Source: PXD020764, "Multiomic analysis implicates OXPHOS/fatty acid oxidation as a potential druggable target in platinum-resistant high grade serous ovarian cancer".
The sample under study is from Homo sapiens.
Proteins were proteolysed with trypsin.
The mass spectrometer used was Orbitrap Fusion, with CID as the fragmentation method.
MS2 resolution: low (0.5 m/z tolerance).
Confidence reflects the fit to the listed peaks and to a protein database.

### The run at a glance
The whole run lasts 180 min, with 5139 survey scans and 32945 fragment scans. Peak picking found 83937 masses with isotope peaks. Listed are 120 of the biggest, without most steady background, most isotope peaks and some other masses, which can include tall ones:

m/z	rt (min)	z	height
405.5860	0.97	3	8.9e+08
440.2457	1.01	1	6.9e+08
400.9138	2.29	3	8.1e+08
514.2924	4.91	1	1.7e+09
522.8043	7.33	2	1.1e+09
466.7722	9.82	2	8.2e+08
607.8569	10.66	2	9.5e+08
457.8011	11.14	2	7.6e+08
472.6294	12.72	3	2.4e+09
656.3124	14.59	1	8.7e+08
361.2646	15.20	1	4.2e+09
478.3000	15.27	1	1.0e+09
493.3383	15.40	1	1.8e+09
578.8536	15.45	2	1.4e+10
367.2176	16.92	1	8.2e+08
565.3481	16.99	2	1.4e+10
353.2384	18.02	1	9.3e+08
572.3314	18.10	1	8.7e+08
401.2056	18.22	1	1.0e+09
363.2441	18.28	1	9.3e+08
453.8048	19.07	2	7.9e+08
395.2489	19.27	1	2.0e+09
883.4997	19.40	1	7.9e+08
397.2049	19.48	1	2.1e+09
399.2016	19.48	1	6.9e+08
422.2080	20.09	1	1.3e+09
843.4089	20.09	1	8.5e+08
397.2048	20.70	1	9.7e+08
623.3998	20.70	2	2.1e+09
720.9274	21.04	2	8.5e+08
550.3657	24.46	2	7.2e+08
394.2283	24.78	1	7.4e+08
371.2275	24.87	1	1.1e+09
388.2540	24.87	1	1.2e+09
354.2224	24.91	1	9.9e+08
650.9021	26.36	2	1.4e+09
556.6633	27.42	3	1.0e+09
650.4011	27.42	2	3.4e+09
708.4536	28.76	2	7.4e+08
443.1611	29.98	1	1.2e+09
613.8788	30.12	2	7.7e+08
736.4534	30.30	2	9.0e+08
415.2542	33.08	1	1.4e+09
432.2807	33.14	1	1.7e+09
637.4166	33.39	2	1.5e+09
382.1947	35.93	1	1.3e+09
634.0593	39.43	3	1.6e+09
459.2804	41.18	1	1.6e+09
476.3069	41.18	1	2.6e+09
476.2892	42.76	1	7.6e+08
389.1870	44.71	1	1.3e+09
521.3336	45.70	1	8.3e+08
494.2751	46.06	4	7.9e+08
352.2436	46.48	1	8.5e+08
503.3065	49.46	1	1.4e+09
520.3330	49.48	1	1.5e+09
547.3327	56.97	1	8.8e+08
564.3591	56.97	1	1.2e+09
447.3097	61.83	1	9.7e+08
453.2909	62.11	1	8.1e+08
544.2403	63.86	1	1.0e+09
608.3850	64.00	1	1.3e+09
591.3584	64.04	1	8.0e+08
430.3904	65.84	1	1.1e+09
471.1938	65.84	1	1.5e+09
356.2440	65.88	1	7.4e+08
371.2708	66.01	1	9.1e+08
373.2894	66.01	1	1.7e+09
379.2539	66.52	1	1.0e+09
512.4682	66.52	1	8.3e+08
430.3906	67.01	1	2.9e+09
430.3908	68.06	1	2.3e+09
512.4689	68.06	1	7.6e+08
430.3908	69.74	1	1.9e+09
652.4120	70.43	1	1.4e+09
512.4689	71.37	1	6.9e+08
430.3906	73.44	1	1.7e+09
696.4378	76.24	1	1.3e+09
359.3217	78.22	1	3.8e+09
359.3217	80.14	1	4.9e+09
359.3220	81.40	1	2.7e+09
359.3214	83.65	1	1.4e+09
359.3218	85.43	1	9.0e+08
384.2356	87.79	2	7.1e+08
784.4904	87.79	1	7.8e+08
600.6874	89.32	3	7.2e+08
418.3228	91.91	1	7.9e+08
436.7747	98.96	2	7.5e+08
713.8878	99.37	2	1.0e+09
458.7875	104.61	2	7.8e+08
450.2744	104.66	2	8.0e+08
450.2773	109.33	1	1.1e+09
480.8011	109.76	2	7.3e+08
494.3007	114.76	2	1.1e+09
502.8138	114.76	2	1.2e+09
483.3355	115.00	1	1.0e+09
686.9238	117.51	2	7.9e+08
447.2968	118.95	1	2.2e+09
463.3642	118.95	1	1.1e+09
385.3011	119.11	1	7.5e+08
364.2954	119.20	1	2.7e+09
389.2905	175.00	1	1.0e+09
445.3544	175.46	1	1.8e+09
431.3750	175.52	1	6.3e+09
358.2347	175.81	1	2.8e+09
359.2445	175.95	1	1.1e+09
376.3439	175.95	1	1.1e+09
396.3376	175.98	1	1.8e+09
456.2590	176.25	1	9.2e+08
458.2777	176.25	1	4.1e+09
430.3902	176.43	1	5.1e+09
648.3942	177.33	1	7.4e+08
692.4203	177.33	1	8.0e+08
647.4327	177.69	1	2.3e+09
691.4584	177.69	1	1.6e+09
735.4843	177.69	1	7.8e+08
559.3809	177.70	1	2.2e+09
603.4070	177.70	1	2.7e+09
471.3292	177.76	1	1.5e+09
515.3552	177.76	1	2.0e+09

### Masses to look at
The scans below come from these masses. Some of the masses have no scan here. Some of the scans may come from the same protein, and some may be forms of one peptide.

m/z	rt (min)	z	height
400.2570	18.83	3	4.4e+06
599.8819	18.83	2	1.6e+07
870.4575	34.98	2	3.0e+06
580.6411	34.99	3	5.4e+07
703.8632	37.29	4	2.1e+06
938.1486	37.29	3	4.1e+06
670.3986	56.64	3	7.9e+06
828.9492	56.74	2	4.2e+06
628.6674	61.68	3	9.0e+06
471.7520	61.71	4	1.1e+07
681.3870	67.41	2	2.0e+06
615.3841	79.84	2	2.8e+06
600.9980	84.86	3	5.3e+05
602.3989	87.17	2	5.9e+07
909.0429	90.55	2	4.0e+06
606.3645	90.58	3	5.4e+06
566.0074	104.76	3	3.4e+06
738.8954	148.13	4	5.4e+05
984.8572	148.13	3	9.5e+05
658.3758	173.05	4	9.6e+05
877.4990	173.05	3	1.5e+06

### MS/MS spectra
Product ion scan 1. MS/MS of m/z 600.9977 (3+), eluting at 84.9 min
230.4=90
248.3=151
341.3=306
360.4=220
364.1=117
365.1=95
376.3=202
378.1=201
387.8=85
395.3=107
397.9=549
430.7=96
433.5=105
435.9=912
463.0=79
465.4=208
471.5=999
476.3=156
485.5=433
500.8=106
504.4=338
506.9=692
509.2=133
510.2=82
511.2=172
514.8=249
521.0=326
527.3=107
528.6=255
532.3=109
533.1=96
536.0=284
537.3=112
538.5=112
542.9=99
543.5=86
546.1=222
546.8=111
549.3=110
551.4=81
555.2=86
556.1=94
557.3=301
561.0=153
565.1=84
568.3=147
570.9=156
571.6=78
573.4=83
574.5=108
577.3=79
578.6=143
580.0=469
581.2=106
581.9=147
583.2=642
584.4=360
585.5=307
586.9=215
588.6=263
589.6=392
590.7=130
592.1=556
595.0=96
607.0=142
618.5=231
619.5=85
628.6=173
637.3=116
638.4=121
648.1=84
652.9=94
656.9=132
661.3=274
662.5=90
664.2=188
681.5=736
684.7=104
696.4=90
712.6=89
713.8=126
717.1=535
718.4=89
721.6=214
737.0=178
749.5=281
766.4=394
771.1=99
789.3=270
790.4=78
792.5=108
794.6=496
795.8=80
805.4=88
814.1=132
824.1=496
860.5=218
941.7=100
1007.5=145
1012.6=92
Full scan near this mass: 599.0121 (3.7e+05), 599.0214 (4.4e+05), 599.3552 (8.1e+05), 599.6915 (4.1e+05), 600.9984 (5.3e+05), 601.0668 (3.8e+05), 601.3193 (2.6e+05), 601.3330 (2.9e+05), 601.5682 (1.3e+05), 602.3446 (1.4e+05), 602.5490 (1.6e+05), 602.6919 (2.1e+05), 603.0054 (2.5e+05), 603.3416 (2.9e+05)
Peak assignments: y6 (661.3), y7 (789.3), y7 2+ (395.3), y8 (860.5), y8 2+ (430.7), y9 (1007.5), y9 2+ (504.4), y10 2+ (561.0), b4 (681.5), b4 2+ (341.3), b5 (794.6), b5 2+ (397.9), b6 (941.7), b6 2+ (471.5), b7 (1012.6), b7 2+ (506.9), b8 2+ (570.9), b9 2+ (628.6), b10 2+ (656.9), b11 2+ (721.6), b13 2+ (814.1), y7 13C (790.4)
Match: (tmt)-APLK(ac)IFAQDGEGQR, probability 99%

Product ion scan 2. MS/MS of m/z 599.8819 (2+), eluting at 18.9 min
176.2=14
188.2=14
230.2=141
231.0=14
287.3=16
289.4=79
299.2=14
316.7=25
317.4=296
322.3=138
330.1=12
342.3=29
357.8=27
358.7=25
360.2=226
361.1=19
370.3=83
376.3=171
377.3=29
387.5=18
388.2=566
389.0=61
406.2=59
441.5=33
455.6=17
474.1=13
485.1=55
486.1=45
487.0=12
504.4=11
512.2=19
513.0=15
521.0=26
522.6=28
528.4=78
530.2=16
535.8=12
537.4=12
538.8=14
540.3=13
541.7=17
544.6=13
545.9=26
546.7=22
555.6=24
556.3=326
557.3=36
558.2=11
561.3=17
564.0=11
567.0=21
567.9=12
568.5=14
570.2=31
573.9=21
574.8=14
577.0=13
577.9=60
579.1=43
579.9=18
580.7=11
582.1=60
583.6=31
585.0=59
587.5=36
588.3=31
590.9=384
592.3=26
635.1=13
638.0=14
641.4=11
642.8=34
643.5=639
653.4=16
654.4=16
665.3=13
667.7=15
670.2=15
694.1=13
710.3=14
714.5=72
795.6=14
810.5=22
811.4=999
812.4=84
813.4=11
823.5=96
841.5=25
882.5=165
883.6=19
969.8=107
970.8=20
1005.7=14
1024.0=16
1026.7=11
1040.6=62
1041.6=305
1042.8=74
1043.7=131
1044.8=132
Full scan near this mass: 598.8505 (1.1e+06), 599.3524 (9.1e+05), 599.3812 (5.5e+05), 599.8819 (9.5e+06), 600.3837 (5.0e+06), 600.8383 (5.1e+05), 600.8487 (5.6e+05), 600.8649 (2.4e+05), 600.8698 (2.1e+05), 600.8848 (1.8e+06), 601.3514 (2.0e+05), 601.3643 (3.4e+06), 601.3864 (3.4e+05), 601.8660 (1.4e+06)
Peak assignments: y1 (376.3), y3 (643.5), y4 (714.5), y4 2+ (357.8), y5 (811.4), y5 2+ (406.2), y6 (882.5), b1 (317.4), b2 (388.2), b4 (556.3), b6 (823.5), b2-H2O (370.3), a2 (360.2), precursor-H2O 2+ (590.9), y1 13C (377.3), b4 13C (557.3), y5 13C (812.4), y6 13C (883.6)
Match: (tmt)-SAPAPK(ac)K(tmt), probability 99%

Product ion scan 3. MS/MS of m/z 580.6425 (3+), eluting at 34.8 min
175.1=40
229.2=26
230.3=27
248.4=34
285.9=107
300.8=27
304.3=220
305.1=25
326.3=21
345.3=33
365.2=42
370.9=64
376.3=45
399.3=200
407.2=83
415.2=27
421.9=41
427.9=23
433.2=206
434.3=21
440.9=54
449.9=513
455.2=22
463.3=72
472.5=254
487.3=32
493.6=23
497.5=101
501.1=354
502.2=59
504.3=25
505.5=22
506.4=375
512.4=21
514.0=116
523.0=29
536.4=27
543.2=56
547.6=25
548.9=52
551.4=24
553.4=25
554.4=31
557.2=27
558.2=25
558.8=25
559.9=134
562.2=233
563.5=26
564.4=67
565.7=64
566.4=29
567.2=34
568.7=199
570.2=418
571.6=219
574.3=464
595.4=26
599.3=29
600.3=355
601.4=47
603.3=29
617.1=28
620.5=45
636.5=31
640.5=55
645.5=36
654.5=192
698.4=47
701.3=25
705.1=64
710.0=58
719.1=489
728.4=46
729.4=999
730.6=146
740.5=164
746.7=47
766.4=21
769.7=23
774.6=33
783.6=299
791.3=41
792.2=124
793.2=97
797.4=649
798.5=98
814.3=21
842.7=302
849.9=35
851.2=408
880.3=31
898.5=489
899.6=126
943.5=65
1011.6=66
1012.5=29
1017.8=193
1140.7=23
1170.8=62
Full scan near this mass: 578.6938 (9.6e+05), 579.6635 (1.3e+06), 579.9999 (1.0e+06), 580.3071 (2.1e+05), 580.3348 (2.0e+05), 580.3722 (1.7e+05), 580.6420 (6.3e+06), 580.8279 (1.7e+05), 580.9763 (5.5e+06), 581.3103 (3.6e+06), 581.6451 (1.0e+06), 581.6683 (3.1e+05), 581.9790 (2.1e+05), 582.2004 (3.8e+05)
Peak assignments: y1 (175.1), y2 (304.3), y3 (433.2), y4 (570.2), y4 2+ (285.9), y5 (740.5), y6 (797.4), y6 2+ (399.3), y7 (898.5), y7 2+ (449.9), y8 (1011.6), y8 2+ (506.4), y9 (1140.7), y10 2+ (620.5), y12 2+ (698.4), b1 (345.3), b4 (600.3), b5 (729.4), b6 (842.7), b7 (943.5), b7 2+ (472.5), b9 (1170.8), b10 2+ (654.5), b11 2+ (719.1), b12 2+ (783.6), y8-H2O 2+ (497.5), b8 2+ or b3 (501.1), y3 13C (434.3), b4 13C (601.4), b5 13C (730.6), y6 13C (798.5), y7 13C (899.6), y8 13C (1012.5)
Match: (tmt)-DGVVEITGK(ac)HEER, probability 99%

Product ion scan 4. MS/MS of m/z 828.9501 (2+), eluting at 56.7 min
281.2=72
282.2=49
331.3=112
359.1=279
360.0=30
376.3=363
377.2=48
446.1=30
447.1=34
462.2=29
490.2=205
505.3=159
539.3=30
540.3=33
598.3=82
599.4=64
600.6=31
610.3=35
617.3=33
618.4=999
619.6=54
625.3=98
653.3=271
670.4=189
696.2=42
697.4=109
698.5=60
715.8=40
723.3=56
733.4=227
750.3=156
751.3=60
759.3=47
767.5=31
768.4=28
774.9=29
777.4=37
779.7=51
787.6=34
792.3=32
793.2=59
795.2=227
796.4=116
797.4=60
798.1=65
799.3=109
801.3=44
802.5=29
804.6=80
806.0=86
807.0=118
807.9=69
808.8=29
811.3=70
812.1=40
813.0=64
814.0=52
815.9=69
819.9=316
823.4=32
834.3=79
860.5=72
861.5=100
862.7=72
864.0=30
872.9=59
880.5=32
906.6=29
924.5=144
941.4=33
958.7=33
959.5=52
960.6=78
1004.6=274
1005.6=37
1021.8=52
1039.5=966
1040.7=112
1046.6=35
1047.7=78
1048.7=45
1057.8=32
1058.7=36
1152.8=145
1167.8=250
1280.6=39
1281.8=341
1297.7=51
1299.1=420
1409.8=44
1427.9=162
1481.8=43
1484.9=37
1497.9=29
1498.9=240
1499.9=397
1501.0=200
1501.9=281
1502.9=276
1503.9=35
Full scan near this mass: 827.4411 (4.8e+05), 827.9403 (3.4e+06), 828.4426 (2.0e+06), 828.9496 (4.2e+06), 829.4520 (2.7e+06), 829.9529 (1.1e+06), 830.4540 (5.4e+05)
Peak assignments: y1 (376.3), y2 (505.3), y3 (618.4), y4 (733.4), y6 (1004.6), y7 (1167.8), b1 (359.1), b2 (490.2), b3 (653.3), b4 (823.4), b5 (924.5), b6 (1039.5), b8 (1281.8), y8-H2O (1280.6), a1 (331.3), a2 (462.2), a3 (625.3), precursor-H2O 2+ (819.9), b1 13C (360.0), y1 13C (377.2), y3 13C (619.6), y6 13C (1005.6), b6 13C (1040.7)
Match: (tmt)-EMYK(ac)TDLEK(tmt), probability 99%

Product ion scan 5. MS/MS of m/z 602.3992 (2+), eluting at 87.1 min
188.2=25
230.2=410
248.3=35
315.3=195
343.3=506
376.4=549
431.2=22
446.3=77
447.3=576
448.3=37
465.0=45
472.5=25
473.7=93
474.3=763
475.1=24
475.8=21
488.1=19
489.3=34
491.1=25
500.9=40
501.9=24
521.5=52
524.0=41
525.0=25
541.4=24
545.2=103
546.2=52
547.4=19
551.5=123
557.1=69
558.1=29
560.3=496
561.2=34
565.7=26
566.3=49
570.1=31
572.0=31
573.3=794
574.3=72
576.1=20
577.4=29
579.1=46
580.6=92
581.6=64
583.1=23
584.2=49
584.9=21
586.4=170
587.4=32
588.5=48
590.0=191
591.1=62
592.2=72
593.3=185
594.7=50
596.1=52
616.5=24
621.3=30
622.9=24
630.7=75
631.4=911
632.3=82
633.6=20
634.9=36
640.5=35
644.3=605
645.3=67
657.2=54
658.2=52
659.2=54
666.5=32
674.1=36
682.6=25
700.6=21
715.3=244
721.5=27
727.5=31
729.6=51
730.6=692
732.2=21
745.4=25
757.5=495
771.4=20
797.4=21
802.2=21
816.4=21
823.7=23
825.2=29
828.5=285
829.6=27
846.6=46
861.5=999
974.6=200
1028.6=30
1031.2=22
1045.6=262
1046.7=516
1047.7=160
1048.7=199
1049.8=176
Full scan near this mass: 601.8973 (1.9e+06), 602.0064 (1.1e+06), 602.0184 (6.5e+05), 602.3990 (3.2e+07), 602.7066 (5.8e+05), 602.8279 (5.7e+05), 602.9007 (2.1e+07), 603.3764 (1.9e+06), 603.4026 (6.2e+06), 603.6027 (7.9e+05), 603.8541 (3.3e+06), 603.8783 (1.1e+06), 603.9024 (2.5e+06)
Peak assignments: y1 (376.4), y2 (447.3), y3 (560.3), y4 (631.4), y5 (730.6), y6 (861.5), b1 (343.3), b2 (474.3), b3 (573.3), b4 (644.3), b5 (757.5), b6 (828.5), a1 (315.3), a2 (446.3), a3 (545.2), precursor-H2O 2+ (593.3), y2 13C (448.3), y3 13C (561.2), b3 13C (574.3), y4 13C (632.3), b4 13C (645.3), b6 13C (829.6)
Match: (tmt)-LMVALAK(tmt), probability 99%

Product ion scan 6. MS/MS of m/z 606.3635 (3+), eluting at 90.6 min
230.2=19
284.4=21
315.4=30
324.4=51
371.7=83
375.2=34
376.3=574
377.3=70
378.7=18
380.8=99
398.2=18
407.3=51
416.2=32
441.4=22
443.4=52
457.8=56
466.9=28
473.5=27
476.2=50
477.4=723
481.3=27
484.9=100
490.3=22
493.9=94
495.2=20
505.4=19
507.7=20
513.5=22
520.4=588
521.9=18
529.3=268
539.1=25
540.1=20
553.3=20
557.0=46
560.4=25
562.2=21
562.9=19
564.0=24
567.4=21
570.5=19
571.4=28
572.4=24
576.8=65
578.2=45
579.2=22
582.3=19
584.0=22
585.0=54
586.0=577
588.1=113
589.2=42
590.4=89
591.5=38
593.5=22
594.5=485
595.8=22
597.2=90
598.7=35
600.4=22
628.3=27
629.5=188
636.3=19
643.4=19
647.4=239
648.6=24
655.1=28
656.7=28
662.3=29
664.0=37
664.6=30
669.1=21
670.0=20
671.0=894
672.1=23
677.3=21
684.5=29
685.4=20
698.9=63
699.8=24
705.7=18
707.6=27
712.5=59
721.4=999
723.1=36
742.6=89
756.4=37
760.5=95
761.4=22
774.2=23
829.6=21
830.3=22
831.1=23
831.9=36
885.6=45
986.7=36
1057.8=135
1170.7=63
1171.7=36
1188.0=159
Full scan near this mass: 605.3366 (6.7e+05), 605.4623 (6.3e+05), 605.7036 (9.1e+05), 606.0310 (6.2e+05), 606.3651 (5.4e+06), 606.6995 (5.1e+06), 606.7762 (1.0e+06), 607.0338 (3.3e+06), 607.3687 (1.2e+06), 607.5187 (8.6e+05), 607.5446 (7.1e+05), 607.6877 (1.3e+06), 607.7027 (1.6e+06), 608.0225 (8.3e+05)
Peak assignments: y1 (376.3), y2 (477.4), y3 (647.4), y4 (760.5), y4 2+ (380.8), y6 2+ (466.9), y8 2+ (588.1), b2 (416.2), b4 (643.4), b5 (756.4), b6 (885.6), b7 (986.7), b7 2+ (493.9), b8 (1057.8), b9 (1170.7), b9 2+ (586.0), b10 2+ (671.0), b11 2+ (721.4), y3-H2O (629.5), y4-H2O (742.6), b7-H2O 2+ (484.9), b8-H2O 2+ (520.4), b3 or b8 2+ (529.3), y1 13C (377.3), y3 13C (648.6), y4 13C (761.4), b9 13C (1171.7)
Match: (tmt)-DALNIETAIK(ac)TK(tmt), probability 99%

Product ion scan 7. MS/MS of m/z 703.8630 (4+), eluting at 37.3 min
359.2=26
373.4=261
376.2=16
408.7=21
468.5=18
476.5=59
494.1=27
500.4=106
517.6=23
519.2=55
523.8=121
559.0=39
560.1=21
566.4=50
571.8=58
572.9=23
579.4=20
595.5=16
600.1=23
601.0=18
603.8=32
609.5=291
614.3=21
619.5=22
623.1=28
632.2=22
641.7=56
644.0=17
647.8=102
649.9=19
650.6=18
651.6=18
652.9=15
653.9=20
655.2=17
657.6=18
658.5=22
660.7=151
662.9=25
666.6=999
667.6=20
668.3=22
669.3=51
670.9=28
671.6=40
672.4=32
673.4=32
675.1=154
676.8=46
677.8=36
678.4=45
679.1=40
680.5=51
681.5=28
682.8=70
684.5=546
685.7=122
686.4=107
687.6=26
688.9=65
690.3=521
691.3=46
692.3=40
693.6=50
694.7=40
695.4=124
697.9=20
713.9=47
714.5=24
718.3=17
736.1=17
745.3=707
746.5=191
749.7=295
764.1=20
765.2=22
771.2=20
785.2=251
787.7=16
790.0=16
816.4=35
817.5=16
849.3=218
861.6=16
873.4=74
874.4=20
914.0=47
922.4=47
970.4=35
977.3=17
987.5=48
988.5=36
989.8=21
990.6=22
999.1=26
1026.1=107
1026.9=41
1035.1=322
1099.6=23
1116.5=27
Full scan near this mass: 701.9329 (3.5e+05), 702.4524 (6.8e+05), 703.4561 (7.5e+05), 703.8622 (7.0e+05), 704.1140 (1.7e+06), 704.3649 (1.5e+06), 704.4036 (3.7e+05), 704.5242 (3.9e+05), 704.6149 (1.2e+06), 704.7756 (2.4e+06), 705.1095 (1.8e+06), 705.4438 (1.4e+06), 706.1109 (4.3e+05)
Peak assignments: y3 (359.2), y4 (519.2), y6 (745.3), y6 2+ (373.4), y7 (816.4), y8 (873.4), y9 (987.5), y10 (1116.5), b2 (684.5), b8 2+ (685.7), b10 2+ (749.7), b11 2+ (785.2), b11 3+ (523.8), b12 2+ (849.3), b13 3+ (609.5), b14 3+ (647.8), b16 3+ (690.3), b15 3+ or b2-H2O (666.6), y6 13C (746.5), y7 13C (817.5), y8 13C (874.4), y9 13C (988.5)
Match: (tmt)-K(tmt)PEESLGK(ac)GAAQENGAPEC(cam)SPR, probability 99%

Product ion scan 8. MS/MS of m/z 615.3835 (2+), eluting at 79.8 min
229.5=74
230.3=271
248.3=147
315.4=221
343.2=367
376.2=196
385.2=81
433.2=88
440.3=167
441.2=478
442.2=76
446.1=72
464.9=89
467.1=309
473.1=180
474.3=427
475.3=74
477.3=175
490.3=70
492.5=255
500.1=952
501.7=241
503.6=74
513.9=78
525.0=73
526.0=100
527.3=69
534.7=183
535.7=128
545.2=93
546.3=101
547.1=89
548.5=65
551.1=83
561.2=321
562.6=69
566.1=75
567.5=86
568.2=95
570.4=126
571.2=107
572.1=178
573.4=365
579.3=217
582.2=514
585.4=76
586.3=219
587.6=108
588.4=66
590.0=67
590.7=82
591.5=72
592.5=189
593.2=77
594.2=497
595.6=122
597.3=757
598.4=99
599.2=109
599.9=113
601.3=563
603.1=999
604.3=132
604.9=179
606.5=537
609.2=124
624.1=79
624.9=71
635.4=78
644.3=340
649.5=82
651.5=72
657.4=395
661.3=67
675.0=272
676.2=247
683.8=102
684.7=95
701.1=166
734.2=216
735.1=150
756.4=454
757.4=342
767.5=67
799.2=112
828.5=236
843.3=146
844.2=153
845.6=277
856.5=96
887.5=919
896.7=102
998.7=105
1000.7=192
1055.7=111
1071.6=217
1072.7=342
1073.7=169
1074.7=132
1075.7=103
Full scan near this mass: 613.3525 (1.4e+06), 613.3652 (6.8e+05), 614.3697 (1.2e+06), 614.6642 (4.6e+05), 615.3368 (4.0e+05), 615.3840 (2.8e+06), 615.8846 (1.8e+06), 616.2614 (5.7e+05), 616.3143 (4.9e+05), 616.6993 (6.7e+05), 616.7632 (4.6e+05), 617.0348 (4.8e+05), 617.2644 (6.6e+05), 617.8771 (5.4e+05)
Against scan 5, this peptide measures about 25.97 Da heavier. Recurring here: that scan's b1, b2, b3, b4 and b6. Moved by the same mass: that scan's y2 to 473.1 (y4 here), y3 to 586.3 (y5 here), y4 to 657.4 (y6 here), y5 to 756.4 (y7 here), y6 to 887.5 (y8 here).
Peak assignments: y4 (473.1), y5 (586.3), y6 (657.4), y7 (756.4), y8 (887.5), b1 (343.2), b2 (474.3), b3 (573.4), b4 (644.3), b6 (828.5), b7 (998.7), b8 (1055.7), y3-NH3 (385.2), precursor-H2O 2+ (606.5), b2 13C (475.3)
Match: (tmt)-LMVALAK(ac)GR, probability 99%

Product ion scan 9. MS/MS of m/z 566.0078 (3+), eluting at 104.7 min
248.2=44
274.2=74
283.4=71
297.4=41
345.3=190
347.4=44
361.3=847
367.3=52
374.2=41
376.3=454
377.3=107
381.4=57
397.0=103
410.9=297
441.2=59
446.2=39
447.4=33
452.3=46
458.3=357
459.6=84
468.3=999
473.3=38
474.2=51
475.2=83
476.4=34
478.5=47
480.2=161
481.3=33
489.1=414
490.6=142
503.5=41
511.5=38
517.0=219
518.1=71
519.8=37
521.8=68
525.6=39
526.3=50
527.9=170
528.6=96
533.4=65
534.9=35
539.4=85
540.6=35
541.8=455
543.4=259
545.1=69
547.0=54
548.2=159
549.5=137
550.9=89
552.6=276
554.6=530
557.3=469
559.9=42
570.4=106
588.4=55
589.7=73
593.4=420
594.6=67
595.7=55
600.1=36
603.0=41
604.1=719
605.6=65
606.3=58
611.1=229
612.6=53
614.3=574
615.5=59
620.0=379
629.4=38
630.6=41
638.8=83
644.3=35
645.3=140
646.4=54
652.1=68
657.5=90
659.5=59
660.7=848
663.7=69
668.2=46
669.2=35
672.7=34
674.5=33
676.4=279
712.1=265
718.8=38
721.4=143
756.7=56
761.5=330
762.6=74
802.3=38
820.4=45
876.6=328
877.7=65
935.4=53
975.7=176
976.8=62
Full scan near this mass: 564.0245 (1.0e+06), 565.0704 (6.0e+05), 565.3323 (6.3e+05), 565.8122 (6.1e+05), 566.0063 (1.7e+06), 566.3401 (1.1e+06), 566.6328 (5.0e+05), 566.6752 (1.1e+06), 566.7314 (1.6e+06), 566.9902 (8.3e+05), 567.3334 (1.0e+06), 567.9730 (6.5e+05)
Peak assignments: y2 (274.2), y3 (345.3), y4 (458.3), y5 (557.3), y6 (614.3), y8 (876.6), y10 2+ (552.6), b1 (367.3), b3 (593.4), b4 (721.4), b4 2+ (361.3), b5 (820.4), b5 2+ (410.9), b6 2+ (468.3), b7 2+ (541.8), b8 2+ (570.4), b9 2+ (620.0), b10 2+ (676.4), b11 2+ (712.1), y5-H2O (539.4), y10-H2O 2+ (543.4), b9-H2O 2+ (611.1), a2 (452.3), y7 or b12 2+ (761.5), y5-H2O 13C (540.6), b3 13C (594.6), y6 13C (615.5), y8 13C (877.7)
Match: (tmt)-HLIQVDFGVLAVR, probability 99%

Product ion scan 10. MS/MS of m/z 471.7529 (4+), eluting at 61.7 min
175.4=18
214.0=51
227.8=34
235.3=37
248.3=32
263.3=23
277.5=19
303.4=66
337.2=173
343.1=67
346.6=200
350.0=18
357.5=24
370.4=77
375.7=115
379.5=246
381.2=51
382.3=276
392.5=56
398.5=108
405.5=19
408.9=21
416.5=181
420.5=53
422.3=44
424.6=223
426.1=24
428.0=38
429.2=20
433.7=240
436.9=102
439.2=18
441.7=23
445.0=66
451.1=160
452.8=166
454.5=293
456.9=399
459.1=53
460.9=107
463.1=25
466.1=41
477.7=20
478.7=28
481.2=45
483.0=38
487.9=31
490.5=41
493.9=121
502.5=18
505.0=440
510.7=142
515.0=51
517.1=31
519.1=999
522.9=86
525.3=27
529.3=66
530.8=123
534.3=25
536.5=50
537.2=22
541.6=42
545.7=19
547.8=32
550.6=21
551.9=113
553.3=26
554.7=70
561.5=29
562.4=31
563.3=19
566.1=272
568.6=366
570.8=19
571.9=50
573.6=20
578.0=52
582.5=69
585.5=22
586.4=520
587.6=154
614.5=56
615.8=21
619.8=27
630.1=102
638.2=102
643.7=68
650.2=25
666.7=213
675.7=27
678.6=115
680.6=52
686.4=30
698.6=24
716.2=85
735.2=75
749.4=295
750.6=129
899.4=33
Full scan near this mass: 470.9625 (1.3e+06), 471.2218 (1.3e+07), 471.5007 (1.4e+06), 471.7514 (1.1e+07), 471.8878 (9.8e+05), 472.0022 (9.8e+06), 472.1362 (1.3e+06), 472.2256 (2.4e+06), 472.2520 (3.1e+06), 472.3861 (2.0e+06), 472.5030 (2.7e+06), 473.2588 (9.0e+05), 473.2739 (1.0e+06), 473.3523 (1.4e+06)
Peak assignments: y2 (303.4), y6 (749.4), y6 2+ (375.7), y10 2+ (666.7), y11 2+ (716.2), b2 (454.5), b3 (553.3), b5 (899.4), b6 2+ (519.1), b6 3+ (346.6), b7 2+ (568.6), b7 3+ (379.5), b9 2+ (678.6), b9 3+ (452.8), y3 or y7-NH3 2+ (416.5), y5 or y9 2+ (586.4)
Match: (tmt)-SHVC(cam)WHVYGLLQR, probability 99%

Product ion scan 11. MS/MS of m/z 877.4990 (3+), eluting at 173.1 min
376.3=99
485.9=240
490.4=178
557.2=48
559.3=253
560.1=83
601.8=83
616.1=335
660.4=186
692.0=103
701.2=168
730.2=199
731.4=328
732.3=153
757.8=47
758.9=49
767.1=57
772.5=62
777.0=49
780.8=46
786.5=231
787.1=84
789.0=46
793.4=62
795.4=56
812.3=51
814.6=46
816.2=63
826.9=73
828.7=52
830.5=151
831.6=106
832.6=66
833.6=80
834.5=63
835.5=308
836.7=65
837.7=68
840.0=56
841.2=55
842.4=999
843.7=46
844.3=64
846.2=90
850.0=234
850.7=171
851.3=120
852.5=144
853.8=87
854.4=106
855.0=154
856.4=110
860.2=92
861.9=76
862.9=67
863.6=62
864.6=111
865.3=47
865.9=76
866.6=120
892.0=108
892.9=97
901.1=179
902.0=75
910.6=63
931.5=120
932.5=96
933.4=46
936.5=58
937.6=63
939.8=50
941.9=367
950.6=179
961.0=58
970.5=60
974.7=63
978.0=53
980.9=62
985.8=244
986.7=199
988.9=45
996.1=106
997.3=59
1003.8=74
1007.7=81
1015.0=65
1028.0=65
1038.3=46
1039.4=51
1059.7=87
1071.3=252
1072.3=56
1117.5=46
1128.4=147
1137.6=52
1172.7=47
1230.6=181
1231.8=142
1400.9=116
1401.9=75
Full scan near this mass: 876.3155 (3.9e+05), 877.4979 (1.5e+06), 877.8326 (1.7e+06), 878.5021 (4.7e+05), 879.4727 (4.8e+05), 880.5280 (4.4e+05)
Peak assignments: y1 (376.3), y2 (490.4), y3 (660.4), y4 (731.4), y5 (830.5), y6 (931.5), y7 (1059.7), y8 (1172.7), y10 (1400.9), y10 2+ (701.2), b3 (557.2), b6 (970.5), b6 2+ (485.9), b7 (1117.5), b7 2+ (559.3), b8 (1230.6), b8 2+ (616.1), b10 2+ (730.2), b11 2+ (786.5), b12 2+ (850.7), b13 2+ (901.1), b14 2+ (950.6), b16 2+ (1071.3), b13-H2O 2+ (892.0), y10-H2O 2+ or y15 3+ (692.0), b14-H2O 2+ or b14-NH3 2+ (941.9), y4 13C (732.3), b8 13C (1231.8), y10 13C (1401.9)
Match: (tmt)-VLDFEHFLPMLQTVAK(ac)NK(tmt), probability 99%

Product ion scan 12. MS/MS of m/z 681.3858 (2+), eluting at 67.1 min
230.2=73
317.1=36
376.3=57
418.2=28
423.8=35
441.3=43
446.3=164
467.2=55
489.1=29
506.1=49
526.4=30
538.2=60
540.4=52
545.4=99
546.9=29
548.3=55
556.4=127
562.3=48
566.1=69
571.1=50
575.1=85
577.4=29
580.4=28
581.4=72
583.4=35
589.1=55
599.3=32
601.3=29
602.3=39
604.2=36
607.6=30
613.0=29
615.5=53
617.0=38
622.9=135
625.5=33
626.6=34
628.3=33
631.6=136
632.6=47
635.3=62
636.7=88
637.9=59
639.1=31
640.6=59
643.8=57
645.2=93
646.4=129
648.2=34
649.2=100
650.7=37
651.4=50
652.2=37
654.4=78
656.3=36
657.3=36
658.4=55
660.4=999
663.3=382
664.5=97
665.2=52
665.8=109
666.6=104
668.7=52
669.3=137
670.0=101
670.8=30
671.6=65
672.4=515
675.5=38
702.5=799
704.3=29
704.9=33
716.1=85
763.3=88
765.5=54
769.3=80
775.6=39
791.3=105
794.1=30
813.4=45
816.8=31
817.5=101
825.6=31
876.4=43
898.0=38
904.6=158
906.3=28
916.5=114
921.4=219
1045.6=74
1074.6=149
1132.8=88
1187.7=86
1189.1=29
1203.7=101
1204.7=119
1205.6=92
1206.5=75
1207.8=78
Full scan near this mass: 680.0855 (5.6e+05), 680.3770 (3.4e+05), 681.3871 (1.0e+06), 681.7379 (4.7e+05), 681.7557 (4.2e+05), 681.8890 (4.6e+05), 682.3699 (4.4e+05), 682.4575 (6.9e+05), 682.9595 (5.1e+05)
Peak assignments: y5 (702.5), y6 (817.5), y7 (916.5), y8 (1045.6), b2 (446.3), b3 (545.4), b4 (660.4), b5 (791.3), b6 (904.6), b7 (1074.6), b8 (1187.7), y3-NH3 (441.3), a2 (418.2), precursor-H2O 2+ (672.4)
Match: (tmt)-SEVDMLK(ac)IR, probability 99%

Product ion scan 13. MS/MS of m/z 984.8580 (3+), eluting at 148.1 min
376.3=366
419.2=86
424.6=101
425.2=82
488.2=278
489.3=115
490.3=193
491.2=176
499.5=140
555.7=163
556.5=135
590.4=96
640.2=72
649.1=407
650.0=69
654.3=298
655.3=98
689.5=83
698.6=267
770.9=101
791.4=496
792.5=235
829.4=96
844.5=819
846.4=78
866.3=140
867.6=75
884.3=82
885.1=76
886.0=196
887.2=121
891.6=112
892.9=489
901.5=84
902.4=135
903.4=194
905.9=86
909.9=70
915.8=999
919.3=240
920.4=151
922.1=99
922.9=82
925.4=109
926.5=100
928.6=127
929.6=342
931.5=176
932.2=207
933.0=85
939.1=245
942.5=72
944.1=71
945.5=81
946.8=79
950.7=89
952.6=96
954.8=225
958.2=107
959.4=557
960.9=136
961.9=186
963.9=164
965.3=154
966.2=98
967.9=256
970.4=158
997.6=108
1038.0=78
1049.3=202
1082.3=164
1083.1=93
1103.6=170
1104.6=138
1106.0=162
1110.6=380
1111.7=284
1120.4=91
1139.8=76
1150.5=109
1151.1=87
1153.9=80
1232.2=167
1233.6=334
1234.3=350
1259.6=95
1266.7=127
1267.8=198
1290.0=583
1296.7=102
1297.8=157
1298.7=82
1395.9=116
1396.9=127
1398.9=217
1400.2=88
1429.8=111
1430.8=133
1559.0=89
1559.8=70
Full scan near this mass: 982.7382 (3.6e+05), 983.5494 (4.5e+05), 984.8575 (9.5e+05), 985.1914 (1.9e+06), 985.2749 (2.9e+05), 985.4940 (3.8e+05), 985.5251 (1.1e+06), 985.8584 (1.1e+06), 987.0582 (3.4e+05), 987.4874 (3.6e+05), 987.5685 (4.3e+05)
Peak assignments: y1 (376.3), y3 (654.3), y4 (791.4), y5 (919.3), y7 (1103.6), y8 (1266.7), y9 (1429.8), y11 2+ (829.4), y12 2+ (922.1), y18 2+ (1233.6), y19 2+ (1297.8), b2 (488.2), b7 (997.6), b8 (1110.6), b9 (1296.7), b10 (1395.9), b10 2+ (698.6), b13 2+ (925.4), y5-H2O (901.5), b10-H2O 2+ (689.5), b2 13C (489.3), y3 13C (655.3), y4 13C (792.5), y5 13C (920.4), y7 13C (1104.6), b8 13C (1111.7), b10 13C (1396.9)
Match: (tmt)-EEPPTTLLWVQYYLAQHYDK(tmt), probability 99%

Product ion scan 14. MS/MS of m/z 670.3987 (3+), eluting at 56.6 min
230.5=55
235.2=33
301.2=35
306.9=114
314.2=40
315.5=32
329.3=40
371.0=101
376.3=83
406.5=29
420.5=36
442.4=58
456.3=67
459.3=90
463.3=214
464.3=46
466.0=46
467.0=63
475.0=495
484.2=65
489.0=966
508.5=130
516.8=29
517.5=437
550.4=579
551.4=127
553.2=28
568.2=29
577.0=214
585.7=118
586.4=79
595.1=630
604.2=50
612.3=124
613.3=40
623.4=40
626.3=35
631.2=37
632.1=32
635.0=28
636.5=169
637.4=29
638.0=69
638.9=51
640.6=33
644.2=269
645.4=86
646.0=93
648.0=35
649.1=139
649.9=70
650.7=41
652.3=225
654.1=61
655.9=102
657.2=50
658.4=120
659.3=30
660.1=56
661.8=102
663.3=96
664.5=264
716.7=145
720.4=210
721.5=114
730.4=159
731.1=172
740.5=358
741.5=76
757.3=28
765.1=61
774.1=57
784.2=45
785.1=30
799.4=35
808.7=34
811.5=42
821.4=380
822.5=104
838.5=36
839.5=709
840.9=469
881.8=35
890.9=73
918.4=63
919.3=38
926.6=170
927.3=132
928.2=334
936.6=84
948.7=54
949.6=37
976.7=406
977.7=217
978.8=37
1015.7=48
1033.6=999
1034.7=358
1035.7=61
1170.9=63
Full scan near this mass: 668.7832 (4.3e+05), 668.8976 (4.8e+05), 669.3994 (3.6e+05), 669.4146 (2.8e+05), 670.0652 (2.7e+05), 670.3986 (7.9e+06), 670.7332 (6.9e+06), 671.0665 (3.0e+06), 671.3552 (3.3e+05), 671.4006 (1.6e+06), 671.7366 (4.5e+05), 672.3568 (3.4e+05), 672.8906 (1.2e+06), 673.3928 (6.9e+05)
Peak assignments: y1 (376.3), y2 (463.3), y3 (550.4), y4 (663.3), y5 (720.4), y6 (821.4), y7 (936.6), y8 (1033.6), y8 2+ (517.5), y13 2+ (840.9), b1 (329.3), b2 (442.4), b3 (612.3), b3 2+ (306.9), b4 (740.5), b4 2+ (371.0), b5 (839.5), b6 (976.7), b6 2+ (489.0), b8 2+ (595.1), b11 2+ (730.4), b12 2+ (774.1), y8-H2O 2+ (508.5), y9-H2O 2+ (577.0), b9-H2O 2+ (636.5), a1 (301.2), y9 2+ or b8-H2O 2+ (585.7), precursor-H2O 3+ (664.5), y2 13C (464.3), y3 13C (551.4), b3 13C (613.3), y5 13C (721.5), b4 13C (741.5), b6 13C (977.7), y8 13C (1034.7)
Match: (tmt)-VLK(ac)QVHPDTGISSK(tmt), probability 99%

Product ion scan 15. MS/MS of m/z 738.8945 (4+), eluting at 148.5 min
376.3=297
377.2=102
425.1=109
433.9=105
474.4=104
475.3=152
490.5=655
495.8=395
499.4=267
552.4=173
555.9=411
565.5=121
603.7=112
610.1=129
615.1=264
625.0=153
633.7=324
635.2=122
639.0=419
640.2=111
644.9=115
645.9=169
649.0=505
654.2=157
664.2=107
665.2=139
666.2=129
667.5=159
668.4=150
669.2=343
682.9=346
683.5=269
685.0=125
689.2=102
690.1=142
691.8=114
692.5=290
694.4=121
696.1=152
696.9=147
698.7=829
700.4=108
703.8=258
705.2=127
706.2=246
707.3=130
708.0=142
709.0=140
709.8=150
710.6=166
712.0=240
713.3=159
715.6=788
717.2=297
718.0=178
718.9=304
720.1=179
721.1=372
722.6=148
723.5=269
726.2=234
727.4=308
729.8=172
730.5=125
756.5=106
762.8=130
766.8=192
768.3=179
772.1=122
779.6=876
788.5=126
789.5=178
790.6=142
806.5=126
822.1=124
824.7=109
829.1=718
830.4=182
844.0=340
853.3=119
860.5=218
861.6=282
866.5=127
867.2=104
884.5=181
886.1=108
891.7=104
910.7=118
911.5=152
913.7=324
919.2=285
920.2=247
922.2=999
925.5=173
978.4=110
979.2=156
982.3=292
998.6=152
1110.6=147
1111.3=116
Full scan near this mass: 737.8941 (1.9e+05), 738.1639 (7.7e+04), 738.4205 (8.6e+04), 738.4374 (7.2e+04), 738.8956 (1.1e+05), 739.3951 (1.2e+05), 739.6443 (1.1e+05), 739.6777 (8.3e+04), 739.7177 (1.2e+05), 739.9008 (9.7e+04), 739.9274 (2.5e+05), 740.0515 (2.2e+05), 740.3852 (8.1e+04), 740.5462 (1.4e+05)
Same neutral mass as scan 13, at another charge and at about the same time. Recurring here: that scan's b8, b10 2+, b13 2+, y1, y11 2+ and y12 2+.
Peak assignments: y1 (376.3), y6 2+ (495.8), y9 2+ (715.6), y10 2+ (779.6), y11 2+ (829.1), y12 2+ (922.2), b6 (884.5), b8 (1110.6), b10 2+ (698.7), b12 2+ (844.0), b13 2+ (925.5), b14 2+ (982.3), y1 13C (377.2)
Match: (tmt)-EEPPTTLLWVQYYLAQHYDK(tmt), probability 99%

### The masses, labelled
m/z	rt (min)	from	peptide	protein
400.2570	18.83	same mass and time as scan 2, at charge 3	(tmt)-SAPAPK(ac)K(tmt)	H2BC11 (or a close relative)
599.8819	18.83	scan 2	(tmt)-SAPAPK(ac)K(tmt)	H2BC11 (or a close relative)
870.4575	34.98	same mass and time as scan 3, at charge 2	(tmt)-DGVVEITGK(ac)HEER	HSPB1
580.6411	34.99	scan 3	(tmt)-DGVVEITGK(ac)HEER	HSPB1
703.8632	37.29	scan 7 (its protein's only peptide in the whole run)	(tmt)-K(tmt)PEESLGK(ac)GAAQENGAPEC(cam)SPR	JADE1 (rests on one peptide)
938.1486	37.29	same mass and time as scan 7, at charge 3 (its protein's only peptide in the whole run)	(tmt)-K(tmt)PEESLGK(ac)GAAQENGAPEC(cam)SPR	JADE1 (rests on one peptide)
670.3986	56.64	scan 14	(tmt)-VLK(ac)QVHPDTGISSK(tmt)	H2BC11 (or a close relative)
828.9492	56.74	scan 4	(tmt)-EMYK(ac)TDLEK(tmt)	ANXA2 (or a close relative)
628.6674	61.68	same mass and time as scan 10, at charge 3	(tmt)-SHVC(cam)WHVYGLLQR	NAA15 (or a close relative)
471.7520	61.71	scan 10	(tmt)-SHVC(cam)WHVYGLLQR	NAA15 (or a close relative)
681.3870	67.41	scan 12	(tmt)-SEVDMLK(ac)IR	ANXA2 (or a close relative)
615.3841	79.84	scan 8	(tmt)-LMVALAK(ac)GR	ANXA2 (or a close relative)
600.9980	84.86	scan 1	(tmt)-APLK(ac)IFAQDGEGQR	FLNB
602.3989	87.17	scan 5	(tmt)-LMVALAK(tmt)	ANXA2 (or a close relative)
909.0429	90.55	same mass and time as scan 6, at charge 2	(tmt)-DALNIETAIK(ac)TK(tmt)	ANXA2 (or a close relative)
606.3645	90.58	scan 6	(tmt)-DALNIETAIK(ac)TK(tmt)	ANXA2 (or a close relative)
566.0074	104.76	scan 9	(tmt)-HLIQVDFGVLAVR	RNF213
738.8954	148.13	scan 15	(tmt)-EEPPTTLLWVQYYLAQHYDK(tmt)	NAA15
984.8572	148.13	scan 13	(tmt)-EEPPTTLLWVQYYLAQHYDK(tmt)	NAA15
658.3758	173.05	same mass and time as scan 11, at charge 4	(tmt)-VLDFEHFLPMLQTVAK(ac)NK(tmt)	MYL6
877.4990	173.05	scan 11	(tmt)-VLDFEHFLPMLQTVAK(ac)NK(tmt)	MYL6

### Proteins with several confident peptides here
- Scans 2 and 14: 2 peptides of Histone H2B type 1-J (H2BC11, P06899). These scans cover residues 7-13 and 45-58 of its 126 residues. Each could also come from a close relative.
- Scans 4, 5, 6, 8 and 12: 5 peptides of Annexin A2 (ANXA2, P07355). These scans cover residues 38-49, 149-157, 170-178 and 296-304 of its 339 residues. Each could also come from a close relative.
- Scans 10, 13 and 15: 2 peptides of N-alpha-acetyltransferase 15, NatA auxiliary subunit (NAA15, Q9BXJ9). These scans cover residues 79-91 and 367-386 of its 866 residues. 1 of the peptides could also come from a close relative.